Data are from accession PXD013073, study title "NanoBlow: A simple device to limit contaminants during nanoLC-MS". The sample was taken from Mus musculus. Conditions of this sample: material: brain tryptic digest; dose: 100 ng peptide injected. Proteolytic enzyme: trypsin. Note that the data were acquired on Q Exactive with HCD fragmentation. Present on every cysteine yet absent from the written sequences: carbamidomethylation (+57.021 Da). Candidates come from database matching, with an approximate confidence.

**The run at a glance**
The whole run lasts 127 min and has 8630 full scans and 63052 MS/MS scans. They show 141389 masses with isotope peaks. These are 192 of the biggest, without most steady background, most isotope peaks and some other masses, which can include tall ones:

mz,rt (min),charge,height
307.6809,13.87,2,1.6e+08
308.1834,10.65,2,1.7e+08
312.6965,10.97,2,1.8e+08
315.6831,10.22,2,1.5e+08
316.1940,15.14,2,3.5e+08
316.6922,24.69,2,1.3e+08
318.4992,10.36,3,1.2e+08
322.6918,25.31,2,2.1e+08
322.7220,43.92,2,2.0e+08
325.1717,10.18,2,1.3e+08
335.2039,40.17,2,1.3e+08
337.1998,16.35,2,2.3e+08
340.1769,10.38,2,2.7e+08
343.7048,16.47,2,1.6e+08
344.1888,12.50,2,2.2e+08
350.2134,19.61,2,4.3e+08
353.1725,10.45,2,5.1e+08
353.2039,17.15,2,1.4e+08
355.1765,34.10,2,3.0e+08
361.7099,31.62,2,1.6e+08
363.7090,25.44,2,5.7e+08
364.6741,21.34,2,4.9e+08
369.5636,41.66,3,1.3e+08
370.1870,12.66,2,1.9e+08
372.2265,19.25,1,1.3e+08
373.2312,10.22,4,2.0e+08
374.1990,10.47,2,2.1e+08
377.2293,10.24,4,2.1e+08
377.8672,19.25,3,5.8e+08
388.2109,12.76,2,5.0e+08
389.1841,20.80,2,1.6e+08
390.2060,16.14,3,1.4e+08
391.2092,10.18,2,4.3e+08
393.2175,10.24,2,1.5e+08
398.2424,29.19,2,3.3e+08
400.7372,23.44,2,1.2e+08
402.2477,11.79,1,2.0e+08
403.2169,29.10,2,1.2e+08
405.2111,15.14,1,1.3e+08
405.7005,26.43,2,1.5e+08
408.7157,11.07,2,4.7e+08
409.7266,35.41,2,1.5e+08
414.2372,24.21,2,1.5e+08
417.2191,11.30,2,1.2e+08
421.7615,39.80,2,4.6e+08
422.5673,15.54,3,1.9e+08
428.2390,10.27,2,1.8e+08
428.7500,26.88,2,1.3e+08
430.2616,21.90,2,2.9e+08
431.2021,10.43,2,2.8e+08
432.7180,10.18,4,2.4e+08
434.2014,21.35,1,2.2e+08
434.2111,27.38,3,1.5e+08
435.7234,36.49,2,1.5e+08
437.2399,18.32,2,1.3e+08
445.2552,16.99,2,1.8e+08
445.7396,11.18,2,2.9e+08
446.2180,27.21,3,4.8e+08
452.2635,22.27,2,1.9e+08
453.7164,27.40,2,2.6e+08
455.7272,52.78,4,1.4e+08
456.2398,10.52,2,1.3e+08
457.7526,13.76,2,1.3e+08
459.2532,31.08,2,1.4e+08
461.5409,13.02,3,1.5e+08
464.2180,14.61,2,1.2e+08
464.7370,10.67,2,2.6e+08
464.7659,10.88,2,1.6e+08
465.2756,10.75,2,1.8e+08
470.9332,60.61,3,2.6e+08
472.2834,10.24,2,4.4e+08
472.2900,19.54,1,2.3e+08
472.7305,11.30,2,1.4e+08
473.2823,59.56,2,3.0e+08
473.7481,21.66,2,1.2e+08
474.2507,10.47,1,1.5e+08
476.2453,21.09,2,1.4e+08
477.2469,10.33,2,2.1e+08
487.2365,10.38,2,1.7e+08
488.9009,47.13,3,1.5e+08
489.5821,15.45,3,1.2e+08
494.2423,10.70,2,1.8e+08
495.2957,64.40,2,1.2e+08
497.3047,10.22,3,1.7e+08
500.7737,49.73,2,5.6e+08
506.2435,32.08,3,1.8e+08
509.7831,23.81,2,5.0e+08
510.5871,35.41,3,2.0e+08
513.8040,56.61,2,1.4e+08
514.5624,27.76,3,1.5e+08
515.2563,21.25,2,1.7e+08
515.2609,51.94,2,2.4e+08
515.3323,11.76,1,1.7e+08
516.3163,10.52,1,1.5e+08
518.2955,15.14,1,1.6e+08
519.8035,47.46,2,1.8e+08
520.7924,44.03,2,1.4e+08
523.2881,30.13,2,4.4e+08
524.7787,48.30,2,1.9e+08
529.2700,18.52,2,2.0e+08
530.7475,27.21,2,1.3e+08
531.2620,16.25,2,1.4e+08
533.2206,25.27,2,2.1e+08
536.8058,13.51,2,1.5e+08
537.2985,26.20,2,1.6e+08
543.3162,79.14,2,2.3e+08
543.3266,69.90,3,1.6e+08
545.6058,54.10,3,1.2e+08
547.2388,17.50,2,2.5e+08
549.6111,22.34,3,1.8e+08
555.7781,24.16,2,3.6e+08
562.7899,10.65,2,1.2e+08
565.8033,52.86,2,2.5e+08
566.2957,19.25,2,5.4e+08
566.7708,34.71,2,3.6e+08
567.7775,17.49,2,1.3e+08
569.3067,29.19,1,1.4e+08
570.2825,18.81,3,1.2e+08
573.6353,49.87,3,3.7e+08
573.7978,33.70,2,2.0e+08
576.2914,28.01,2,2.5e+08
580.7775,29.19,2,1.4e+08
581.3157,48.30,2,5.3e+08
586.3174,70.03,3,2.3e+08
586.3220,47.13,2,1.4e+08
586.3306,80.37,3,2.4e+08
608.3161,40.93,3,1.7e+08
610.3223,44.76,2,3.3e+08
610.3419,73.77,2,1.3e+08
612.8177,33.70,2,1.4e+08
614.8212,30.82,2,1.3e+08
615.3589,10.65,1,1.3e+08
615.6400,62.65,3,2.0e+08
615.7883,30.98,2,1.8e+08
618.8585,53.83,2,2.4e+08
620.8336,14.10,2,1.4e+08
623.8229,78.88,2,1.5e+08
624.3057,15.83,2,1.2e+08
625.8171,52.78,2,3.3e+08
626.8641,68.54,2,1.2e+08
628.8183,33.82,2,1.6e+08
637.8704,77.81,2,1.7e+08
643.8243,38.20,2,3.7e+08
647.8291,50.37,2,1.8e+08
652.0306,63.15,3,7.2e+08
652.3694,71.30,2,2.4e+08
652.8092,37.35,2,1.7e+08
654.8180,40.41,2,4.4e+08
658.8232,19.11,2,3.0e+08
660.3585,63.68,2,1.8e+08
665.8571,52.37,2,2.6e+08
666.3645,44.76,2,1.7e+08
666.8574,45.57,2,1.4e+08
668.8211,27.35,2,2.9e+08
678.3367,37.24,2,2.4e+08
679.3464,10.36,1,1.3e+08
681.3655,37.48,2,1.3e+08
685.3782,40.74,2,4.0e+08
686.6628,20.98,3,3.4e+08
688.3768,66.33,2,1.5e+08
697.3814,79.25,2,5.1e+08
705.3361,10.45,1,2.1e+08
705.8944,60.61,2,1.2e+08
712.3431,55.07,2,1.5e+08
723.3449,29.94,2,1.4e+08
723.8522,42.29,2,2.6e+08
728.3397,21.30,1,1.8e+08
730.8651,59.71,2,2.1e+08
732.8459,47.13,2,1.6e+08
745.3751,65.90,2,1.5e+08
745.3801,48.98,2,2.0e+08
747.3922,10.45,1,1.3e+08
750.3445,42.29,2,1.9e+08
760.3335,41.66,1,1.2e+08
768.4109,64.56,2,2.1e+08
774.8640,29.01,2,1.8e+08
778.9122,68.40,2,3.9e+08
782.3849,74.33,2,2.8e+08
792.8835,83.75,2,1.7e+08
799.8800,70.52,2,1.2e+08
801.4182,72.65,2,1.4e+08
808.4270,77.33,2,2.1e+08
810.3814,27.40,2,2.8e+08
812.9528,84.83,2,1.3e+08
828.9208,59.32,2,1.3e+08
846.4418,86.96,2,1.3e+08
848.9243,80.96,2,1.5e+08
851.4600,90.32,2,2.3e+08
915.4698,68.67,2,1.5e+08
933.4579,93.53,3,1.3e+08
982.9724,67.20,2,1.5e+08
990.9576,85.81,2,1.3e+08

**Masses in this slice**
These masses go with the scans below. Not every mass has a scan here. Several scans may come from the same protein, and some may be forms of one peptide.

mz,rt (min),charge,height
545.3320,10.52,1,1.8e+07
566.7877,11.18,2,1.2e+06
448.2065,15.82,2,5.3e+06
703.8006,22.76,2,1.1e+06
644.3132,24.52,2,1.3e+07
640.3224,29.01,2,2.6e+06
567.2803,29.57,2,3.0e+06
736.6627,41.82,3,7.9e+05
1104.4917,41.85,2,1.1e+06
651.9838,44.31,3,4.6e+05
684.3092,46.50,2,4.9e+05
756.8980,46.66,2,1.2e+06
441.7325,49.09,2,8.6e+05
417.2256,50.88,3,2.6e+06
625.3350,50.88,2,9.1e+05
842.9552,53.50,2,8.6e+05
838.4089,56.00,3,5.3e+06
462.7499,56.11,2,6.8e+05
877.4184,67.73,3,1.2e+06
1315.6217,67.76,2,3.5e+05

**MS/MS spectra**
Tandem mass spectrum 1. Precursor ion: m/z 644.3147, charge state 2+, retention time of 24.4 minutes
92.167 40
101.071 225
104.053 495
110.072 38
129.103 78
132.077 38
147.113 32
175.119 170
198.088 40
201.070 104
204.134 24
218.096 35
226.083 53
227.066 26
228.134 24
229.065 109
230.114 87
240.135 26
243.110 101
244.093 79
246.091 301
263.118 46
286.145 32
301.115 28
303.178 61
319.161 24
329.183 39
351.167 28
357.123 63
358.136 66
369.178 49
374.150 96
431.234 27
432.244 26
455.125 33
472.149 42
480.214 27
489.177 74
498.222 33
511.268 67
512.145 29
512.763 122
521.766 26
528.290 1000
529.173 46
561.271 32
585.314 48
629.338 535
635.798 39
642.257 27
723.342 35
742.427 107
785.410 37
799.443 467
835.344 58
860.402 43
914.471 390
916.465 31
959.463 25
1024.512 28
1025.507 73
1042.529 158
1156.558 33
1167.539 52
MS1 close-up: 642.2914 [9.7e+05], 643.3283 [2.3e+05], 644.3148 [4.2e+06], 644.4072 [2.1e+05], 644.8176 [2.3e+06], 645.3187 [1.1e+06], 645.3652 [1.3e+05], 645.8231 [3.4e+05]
Sequence: MNQDGLTPQQR (0.99)
Assigned peaks: y1 175.119, y2 303.178, y3 431.234, y4 528.290, y5 629.338, y6 742.427, y7 799.443, y8 914.471, y9 1042.529, y9++ 521.766, b2 246.091, b3 374.150, b4 489.177, y4-NH3 511.268, y9-H2O 1024.512, y9-NH3 1025.507, y9-H2O++ 512.763, b2-NH3 229.065, b3-NH3 357.123, b4-NH3 472.149, b5-NH3 529.173, b6-NH3 642.257, a2 218.096, parent-NH3++ 635.798, internal-NQ 243.110, internal-QD 244.093, internal-QDG 301.115, internal-NQD 358.136, immonium Q 101.071, immonium M 104.053

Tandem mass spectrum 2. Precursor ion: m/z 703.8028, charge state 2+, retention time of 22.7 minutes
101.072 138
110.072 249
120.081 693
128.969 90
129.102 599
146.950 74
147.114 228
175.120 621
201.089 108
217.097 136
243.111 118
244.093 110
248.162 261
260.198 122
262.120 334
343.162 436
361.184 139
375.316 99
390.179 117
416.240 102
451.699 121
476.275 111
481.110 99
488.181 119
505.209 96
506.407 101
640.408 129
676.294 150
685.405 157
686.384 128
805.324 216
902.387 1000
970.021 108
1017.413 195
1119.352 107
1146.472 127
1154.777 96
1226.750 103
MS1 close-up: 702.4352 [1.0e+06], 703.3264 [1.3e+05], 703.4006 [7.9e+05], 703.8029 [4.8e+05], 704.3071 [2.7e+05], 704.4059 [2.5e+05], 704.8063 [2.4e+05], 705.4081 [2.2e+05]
Sequence: FNQDPEAEDEGR (0.99)
Assigned peaks: y1 175.120, y3 361.184, y6 676.294, y7 805.324, y8 902.387, y8++ 451.699, y9 1017.413, b2 262.120, b3 390.179, b4 505.209, b4-NH3 488.181, internal-EA 201.089, internal-NQ 243.111, internal-QD 244.093, immonium Q 101.072, immonium F 120.081

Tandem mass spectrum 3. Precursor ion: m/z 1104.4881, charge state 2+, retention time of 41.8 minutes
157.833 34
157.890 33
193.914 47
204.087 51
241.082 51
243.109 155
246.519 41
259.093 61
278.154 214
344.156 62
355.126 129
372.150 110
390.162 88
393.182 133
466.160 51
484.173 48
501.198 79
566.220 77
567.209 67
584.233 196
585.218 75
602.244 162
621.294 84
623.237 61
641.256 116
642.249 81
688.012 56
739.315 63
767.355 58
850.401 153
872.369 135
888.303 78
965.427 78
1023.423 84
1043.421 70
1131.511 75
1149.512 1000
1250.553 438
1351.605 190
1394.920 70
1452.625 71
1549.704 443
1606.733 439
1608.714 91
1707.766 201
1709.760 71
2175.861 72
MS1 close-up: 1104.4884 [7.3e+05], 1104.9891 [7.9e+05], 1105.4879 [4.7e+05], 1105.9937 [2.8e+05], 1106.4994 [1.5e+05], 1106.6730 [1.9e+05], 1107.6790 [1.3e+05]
Sequence: EENQTGPTTTPSDTQDLDMK (0.99)
Assigned peaks: y2 278.154, y3 393.182, y5 621.294, y7 850.401, y8 965.427, y10 1149.512, y11 1250.553, y12 1351.605, y14 1549.704, y15 1606.733, y16 1707.766, b2 259.093, b4 501.198, b5 602.244, y10-H2O 1131.511, b2-H2O 241.082, b3-H2O 355.126, b4-NH3 484.173, b5-H2O 584.233, b5-NH3 585.218, b6-H2O 641.256, internal-NQ 243.109, internal-NQT 344.156, internal-ENQ 372.150

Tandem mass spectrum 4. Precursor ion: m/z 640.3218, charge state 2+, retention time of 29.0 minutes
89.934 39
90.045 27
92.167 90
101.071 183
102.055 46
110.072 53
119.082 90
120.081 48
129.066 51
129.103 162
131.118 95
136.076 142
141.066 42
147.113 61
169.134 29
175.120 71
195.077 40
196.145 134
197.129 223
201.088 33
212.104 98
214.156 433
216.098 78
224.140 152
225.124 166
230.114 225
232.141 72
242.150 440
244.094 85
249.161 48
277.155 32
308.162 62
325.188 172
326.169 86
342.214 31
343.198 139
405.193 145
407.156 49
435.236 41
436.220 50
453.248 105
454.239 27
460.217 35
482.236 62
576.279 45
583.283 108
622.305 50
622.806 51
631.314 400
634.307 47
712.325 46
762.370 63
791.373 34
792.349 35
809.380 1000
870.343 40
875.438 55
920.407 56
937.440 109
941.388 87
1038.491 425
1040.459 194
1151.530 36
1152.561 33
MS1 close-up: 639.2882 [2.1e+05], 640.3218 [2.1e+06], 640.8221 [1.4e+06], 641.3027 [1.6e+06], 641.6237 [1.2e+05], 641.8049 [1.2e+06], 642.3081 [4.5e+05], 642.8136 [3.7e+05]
Sequence: QLTQPETSYGR (0.99)
Assigned peaks: y1 175.120, y2 232.141, y4 482.236, y5 583.283, y6 712.325, y7 809.380, y7++ 405.193, y8 937.440, y9 1038.491, b2 242.150, b3 343.198, y7-H2O 791.373, y7-NH3 792.349, y8-NH3 920.407, y8-H2O++ 460.217, b2-H2O 224.140, b2-NH3 225.124, b3-H2O 325.188, b3-NH3 326.169, b4-H2O 453.248, a1 101.071, a2 214.156, parent-H2O++ 631.314, internal-TQ-H2O 212.104, internal-TQ 230.114, immonium E 102.055, immonium Y 136.076

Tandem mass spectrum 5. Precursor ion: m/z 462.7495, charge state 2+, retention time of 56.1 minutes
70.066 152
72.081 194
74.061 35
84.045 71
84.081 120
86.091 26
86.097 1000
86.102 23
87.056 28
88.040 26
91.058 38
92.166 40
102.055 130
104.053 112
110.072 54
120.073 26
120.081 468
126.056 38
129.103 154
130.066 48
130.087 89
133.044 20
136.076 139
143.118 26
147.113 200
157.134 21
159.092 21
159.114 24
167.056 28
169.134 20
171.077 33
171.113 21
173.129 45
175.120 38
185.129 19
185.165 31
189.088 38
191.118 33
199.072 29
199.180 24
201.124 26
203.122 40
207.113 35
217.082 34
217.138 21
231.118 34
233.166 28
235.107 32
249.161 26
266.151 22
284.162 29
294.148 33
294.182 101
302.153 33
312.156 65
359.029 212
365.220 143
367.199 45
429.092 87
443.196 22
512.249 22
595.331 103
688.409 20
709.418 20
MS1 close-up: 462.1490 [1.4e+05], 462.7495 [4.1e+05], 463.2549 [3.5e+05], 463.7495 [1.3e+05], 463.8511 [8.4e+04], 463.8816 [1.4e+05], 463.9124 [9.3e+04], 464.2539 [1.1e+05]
Sequence: ESIMVAFK (0.99)
Assigned peaks: y1 147.113, y2 294.182, y3 365.220, y5 595.331, b2 217.082, y1-H2O 129.103, y1-NH3 130.087, b2-H2O 199.072, b3-H2O 312.156, b4-H2O 443.196, a1 102.055, a2 189.088, internal-VA-CO 143.118, internal-VA 171.113, internal-SI-CO 173.129, internal-SI 201.124, internal-MV-CO 203.122, internal-MV 231.118, internal-MVA 302.153, immonium V 72.081, immonium E-H2O 84.045, immonium K-NH3 84.081, immonium L/I 86.097, immonium M 104.053, immonium F 120.081

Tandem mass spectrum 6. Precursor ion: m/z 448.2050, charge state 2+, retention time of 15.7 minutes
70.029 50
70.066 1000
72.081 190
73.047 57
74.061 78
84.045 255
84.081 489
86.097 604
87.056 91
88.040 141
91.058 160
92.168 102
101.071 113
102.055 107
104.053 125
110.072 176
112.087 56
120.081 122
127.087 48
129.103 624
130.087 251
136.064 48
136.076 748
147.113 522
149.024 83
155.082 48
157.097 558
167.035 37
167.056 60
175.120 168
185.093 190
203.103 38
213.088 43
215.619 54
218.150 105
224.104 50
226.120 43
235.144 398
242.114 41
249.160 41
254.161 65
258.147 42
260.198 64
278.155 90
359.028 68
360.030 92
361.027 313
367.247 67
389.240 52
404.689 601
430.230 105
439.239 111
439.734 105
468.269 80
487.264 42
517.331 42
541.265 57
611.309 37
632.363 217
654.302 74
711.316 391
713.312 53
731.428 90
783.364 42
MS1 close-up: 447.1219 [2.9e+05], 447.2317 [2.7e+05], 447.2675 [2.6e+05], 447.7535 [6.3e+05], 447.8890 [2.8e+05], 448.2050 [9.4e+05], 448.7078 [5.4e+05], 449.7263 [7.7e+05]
Sequence: SPGGSTMMK (0.99)
Assigned peaks: y1 147.113, y2 278.155, y6 654.302, y7 711.316, y8++ 404.689, b2 185.093, b3 242.114, y1-H2O 129.103, y1-NH3 130.087, b3-H2O 224.104, a2 157.097, immonium P 70.066, immonium T 74.061, immonium K-NH3 84.081, immonium M 104.053

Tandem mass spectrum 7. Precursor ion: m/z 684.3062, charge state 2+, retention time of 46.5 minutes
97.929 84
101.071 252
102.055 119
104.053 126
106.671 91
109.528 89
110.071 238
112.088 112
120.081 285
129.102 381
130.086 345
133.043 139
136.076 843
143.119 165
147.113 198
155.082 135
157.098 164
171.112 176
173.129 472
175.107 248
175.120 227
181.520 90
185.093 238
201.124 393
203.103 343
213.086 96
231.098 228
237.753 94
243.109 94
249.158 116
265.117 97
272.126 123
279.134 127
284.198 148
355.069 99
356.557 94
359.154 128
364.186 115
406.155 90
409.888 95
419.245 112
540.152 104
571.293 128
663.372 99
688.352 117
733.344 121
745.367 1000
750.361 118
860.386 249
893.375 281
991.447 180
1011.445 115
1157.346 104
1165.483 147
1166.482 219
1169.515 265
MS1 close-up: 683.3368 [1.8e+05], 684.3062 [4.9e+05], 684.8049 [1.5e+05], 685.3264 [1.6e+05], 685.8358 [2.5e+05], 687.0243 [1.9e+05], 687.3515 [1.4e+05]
Sequence: TTSSMDPNDMLR (0.99)
Assigned peaks: y1 175.120, y3 419.245, y6 745.367, y7 860.386, y8 991.447, y10 1165.483, b2 203.103, y6-H2O++ 364.186, b2-H2O 185.093, b3-H2O 272.126, b4-H2O 359.154, a2 175.107, immonium M 104.053, immonium R-NH3 112.088

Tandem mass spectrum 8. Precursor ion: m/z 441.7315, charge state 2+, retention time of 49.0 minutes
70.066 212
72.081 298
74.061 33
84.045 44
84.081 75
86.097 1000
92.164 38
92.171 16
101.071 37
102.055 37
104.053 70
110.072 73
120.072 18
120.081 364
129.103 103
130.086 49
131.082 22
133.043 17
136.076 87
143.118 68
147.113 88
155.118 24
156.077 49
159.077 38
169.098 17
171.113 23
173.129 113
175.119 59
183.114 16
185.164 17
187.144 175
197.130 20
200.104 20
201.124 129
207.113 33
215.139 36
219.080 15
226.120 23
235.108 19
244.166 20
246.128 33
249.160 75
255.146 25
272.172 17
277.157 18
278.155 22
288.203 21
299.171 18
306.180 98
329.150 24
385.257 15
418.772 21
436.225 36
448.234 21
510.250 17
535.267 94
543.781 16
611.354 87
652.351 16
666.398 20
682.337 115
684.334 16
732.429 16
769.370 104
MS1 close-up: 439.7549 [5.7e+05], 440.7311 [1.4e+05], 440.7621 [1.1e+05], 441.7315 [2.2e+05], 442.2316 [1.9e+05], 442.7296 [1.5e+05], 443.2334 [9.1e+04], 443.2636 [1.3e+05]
Sequence: LSFSCLR (0.99)
Assigned peaks: y1 175.119, y2 288.203, y3 448.234, y4 535.267, y5 682.337, y6 769.370, b2 201.124, b2-H2O 183.114, a2 173.129, internal-SF-CO 207.113, internal-SF 235.108, immonium L/I 86.097, immonium F 120.081, immonium C(cam) 133.043

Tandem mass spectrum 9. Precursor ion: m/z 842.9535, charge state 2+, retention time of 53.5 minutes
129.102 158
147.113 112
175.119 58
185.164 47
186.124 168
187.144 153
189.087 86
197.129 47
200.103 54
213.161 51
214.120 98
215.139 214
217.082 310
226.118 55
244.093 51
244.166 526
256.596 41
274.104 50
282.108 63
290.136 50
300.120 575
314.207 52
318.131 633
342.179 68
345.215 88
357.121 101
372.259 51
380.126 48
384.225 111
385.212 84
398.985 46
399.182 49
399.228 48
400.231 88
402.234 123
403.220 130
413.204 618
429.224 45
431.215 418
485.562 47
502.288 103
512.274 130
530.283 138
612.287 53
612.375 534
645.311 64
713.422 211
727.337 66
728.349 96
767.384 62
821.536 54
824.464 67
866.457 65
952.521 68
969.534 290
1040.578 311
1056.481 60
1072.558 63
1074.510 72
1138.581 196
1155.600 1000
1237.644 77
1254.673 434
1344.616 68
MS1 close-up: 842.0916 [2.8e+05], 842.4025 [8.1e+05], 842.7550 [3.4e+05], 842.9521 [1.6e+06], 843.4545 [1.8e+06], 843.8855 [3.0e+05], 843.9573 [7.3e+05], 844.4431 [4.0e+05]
Sequence: SETLVN[+0.9840]AQQTPLGTPK (0.99)
Assigned peaks: y1 147.113, y2 244.166, y3 345.215, y4 402.234, y6 612.375, y7 713.422, y9 969.534, y10 1040.578, y11 1155.600, y12 1254.673, b2 217.082, b3 318.131, b4 431.215, b5 530.283, b6 645.311, y1-H2O 129.102, y4-H2O 384.225, y4-NH3 385.212, y9-NH3 952.521, y11-NH3 1138.581, y12-NH3 1237.644, b3-H2O 300.120, b4-H2O 413.204, b5-H2O 512.274, b10-NH3 1056.481, a2 189.087, a3 290.136, a4 403.220, a5 502.288, internal-LV-CO 185.164, internal-TL-CO 187.144, internal-TL-H2O 197.129, internal-AQ 200.103, internal-LV 213.161, internal-TL 215.139, internal-TLV 314.207

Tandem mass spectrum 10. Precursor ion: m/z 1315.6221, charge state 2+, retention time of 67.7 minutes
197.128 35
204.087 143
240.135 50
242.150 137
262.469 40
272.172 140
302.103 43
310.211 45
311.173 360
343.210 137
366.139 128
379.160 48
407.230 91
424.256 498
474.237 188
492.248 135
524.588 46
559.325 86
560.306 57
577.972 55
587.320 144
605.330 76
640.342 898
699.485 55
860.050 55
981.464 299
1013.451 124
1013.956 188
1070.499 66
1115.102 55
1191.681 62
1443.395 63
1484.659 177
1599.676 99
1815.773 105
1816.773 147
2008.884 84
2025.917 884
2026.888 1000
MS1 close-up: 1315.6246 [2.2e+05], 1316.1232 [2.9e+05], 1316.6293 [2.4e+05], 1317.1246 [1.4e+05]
Sequence: GAIYSIPISEDGGGGSSTPEDPAEAPR (0.90)
Assigned peaks: y2 272.172, y3 343.210, y6 640.342, y9 981.464, y16 1484.659, y17 1599.676, y19 1815.773, y21 2025.917, y21++ 1013.451, b3 242.150, b5 492.248, b6 605.330, y21-NH3 2008.884, b5-H2O 474.237, b6-H2O 587.320, y21++ isotope 1013.956, y19 isotope 1816.773

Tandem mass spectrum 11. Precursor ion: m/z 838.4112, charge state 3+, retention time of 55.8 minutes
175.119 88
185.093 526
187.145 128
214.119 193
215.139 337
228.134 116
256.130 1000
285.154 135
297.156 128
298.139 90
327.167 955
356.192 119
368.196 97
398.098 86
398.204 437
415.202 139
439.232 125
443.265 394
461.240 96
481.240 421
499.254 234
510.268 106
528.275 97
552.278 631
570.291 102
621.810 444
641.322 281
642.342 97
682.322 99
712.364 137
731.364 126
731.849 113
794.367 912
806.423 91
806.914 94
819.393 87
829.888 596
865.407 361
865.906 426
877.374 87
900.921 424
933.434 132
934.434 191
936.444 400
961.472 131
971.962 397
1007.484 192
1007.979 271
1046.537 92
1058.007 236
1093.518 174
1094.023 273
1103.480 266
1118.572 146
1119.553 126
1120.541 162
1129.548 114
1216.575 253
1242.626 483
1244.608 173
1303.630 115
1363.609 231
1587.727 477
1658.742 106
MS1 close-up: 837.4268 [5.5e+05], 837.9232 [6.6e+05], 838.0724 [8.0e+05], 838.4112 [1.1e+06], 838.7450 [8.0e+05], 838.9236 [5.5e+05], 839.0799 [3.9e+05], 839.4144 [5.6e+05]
Sequence: SPSWASITYGVFLCIDCSGVHR as its M+1 isotope (0.65); alternatively PKGDAQAWAHSEFGAEAMPRAER as its M+1 isotope (0.15)
Another sequence also explains some of the peaks.
Assigned peaks (top candidate): y1 175.119, y9 1103.480, y10 1216.575, y11 1363.609, y11++ 682.322, y12++ 731.849, b2 185.093

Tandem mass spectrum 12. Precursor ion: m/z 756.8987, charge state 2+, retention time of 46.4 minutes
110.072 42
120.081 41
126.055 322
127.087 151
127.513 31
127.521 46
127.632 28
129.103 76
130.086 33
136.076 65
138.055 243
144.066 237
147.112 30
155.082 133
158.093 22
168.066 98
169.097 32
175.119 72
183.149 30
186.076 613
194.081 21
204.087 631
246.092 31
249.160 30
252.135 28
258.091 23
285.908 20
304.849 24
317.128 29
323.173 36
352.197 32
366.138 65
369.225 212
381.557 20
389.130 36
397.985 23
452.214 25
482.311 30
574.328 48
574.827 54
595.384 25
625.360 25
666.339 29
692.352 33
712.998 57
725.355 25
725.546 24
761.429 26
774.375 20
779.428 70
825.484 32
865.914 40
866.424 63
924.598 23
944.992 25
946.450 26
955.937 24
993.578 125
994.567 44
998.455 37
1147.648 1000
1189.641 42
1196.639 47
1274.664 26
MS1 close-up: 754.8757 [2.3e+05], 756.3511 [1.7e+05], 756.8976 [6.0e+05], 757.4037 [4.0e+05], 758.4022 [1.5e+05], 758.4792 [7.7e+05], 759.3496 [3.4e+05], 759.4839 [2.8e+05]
Sequence: GPPAET[+365.1322]LLPPR (0.90)
Assigned peaks: y1 175.119, y3 369.225, y4 482.311, y5 595.384, y7 825.484, y9 993.578, b2 155.082, b3 252.135, b4 323.173, b5 452.214, b7 666.339, b8 779.428, y1-NH3 158.093, y3-NH3 352.197, b8-H2O 761.429, a2 127.087, ox HexNAc fragment 138.055, ox HexNAc fragment 144.066, ox HexNAc-2H2O 168.066, ox HexNAc-H2O 186.076, ox HexNAc 204.087, ox HexHexNAc 366.138, Y0++ 574.328, Y0 1147.648, internal-PA 169.097, internal-PAETLL 625.360, Y0++ isotope 574.827

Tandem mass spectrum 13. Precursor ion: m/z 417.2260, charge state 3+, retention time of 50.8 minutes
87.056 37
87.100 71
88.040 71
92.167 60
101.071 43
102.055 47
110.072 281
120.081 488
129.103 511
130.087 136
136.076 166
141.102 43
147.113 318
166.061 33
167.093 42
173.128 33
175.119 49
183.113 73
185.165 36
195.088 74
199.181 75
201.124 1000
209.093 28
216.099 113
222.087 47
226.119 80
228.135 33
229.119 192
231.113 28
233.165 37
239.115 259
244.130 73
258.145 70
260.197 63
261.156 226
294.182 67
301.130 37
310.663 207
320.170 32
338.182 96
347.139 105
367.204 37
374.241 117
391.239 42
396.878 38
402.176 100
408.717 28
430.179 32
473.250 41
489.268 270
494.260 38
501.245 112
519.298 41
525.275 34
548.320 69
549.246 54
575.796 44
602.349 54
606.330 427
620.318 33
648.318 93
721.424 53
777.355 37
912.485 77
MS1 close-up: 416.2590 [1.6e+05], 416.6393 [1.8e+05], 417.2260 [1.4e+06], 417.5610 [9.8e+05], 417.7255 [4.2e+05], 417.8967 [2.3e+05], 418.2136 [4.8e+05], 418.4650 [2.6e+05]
Sequence: VTHYFIDLNK (0.99)
Assigned peaks: y1 147.113, y2 261.156, y3 374.241, y4 489.268, y5 602.349, y7 912.485, y8++ 525.275, y9++ 575.796, b2 201.124, b3 338.182, b4 501.245, b5 648.318, y1-H2O 129.103, y1-NH3 130.087, y2-NH3 244.130, b2-H2O 183.113, b3-H2O 320.170, a2 173.128, a4 473.250, a5 620.318, internal-LN 228.135, internal-ID 229.119, internal-TH 239.115, internal-HY 301.130, internal-THY 402.176, internal-THYF 549.246, immonium N 87.056, immonium D 88.040, immonium H 110.072, immonium F 120.081, immonium Y 136.076

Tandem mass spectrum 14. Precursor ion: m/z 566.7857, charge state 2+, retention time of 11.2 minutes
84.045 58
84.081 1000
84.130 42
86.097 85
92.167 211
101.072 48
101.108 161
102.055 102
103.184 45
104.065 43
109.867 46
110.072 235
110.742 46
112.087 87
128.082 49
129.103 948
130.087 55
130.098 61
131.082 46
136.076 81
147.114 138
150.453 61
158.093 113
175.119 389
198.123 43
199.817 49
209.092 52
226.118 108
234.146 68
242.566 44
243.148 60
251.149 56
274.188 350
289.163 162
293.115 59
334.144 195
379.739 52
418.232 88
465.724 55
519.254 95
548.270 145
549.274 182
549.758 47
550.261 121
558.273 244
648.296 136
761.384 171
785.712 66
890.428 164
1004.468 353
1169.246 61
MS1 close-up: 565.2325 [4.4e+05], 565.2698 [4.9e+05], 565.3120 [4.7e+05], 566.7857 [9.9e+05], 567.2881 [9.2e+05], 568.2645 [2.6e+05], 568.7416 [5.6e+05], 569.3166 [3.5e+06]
Sequence: KNELETENR (0.99)
Assigned peaks: y1 175.119, y2 289.163, y4 519.254, y5 648.296, y6 761.384, y7 890.428, y8 1004.468, b2 243.148, y1-NH3 158.093, b2-NH3 226.118, a1 101.108, parent-NH3++ 558.273, immonium E-H2O 84.045, immonium K-NH3 84.081, immonium L/I 86.097, immonium E 102.055, immonium R-NH3 112.087

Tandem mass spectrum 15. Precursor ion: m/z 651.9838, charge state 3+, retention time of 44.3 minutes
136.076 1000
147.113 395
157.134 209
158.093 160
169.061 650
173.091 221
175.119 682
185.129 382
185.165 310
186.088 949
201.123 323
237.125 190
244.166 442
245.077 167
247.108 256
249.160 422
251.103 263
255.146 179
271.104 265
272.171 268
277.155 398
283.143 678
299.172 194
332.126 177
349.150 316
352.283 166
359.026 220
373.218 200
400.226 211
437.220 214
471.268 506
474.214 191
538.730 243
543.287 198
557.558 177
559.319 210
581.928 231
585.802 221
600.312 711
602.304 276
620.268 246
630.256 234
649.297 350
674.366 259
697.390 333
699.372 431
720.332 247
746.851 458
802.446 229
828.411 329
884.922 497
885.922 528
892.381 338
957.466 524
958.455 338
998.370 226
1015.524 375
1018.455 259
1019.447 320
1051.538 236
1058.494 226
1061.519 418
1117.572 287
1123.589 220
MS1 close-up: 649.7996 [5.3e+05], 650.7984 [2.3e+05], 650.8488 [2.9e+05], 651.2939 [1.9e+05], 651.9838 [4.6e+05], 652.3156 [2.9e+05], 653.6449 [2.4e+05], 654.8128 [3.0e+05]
Sequence: GQYLDYEKEEVEAQPR (0.99)
Assigned peaks: y1 175.119, y2 272.171, y3 400.226, y4 471.268, y5 600.312, y6 699.372, y8 957.466, y9++ 543.287, y12++ 746.851, y14++ 884.922, b2 186.088, b3 349.150, y2-NH3 255.146, b2-NH3 169.061, b3-NH3 332.126, a2 158.093, immonium Y 136.076

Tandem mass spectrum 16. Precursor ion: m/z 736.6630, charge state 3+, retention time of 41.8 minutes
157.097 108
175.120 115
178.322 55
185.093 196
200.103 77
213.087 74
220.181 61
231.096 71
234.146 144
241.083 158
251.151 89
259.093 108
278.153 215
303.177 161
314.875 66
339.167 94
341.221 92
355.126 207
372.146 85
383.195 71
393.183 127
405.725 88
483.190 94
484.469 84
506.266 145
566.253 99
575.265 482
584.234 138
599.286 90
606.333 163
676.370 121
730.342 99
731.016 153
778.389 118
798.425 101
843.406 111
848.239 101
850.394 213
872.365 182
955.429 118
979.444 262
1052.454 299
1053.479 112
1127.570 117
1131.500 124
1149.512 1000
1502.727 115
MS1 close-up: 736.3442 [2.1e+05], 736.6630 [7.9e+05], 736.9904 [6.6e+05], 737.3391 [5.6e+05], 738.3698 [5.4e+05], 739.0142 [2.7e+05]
Same neutral mass as scan 3, at another charge and at about the same time. The peaks in common include that scan's b2, y2, y3, y7 and y10.
Sequence: EENQTGPTTTPSDTQDLDMK (0.90)
Assigned peaks: y2 278.153, y3 393.183, y4 506.266, y7 850.394, y9 1052.454, y10 1149.512, y10++ 575.265, b2 259.093, y10-H2O 1131.500, y10-H2O++ 566.253, b2-H2O 241.083, b3-H2O 355.126, b4-H2O 483.190, b5-H2O 584.234, a2 231.096, internal-PS-CO 157.097, internal-PS 185.093

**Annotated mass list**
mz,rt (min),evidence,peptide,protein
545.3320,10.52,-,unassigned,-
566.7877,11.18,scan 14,KNELETENR,Hook3
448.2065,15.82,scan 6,SPGGSTMMK,Palm
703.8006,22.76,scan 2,FNQDPEAEDEGR,Ate1
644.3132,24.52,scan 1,MNQDGLTPQQR,Hpcal4
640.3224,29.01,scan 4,QLTQPETSYGR,Dbnl
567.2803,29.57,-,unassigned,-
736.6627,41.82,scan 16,EENQTGPTTTPSDTQDLDMK,Palm
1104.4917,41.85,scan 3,EENQTGPTTTPSDTQDLDMK,Palm
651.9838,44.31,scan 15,GQYLDYEKEEVEAQPR,Cacna1b
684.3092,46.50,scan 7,TTSSMDPNDMLR,Mark1
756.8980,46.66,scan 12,GPPAET[+365.1322]LLPPR,Bcan
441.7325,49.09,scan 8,LSFSCLR,Rab3gap2
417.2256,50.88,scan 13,VTHYFIDLNK,Phyhip
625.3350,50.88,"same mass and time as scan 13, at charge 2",VTHYFIDLNK,Phyhip
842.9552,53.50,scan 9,SETLVN[+0.9840]AQQTPLGTPK,Palm
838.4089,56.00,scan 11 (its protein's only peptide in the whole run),SPSWASITYGVFLCIDCSGVHR as its M+1 isotope (uncertain),"Arfgap2, if the peptide is right (rests on one peptide)"
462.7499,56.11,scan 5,ESIMVAFK,Aqp4
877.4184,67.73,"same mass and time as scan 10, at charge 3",GAIYSIPISEDGGGGSSTPEDPAEAPR,Bcan
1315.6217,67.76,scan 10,GAIYSIPISEDGGGGSSTPEDPAEAPR,Bcan

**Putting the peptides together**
- Scans 3, 6, 9 and 16: 3 peptides of Paralemmin-1 (Palm, Q9Z0P4). These scans cover residues 132-147, 157-165 and 354-373 of its 383 residues.
- Scans 10 and 12: 2 peptides of Brevican core protein (Bcan, Q61361). These scans cover residues 398-424 and 516-526 of its 883 residues.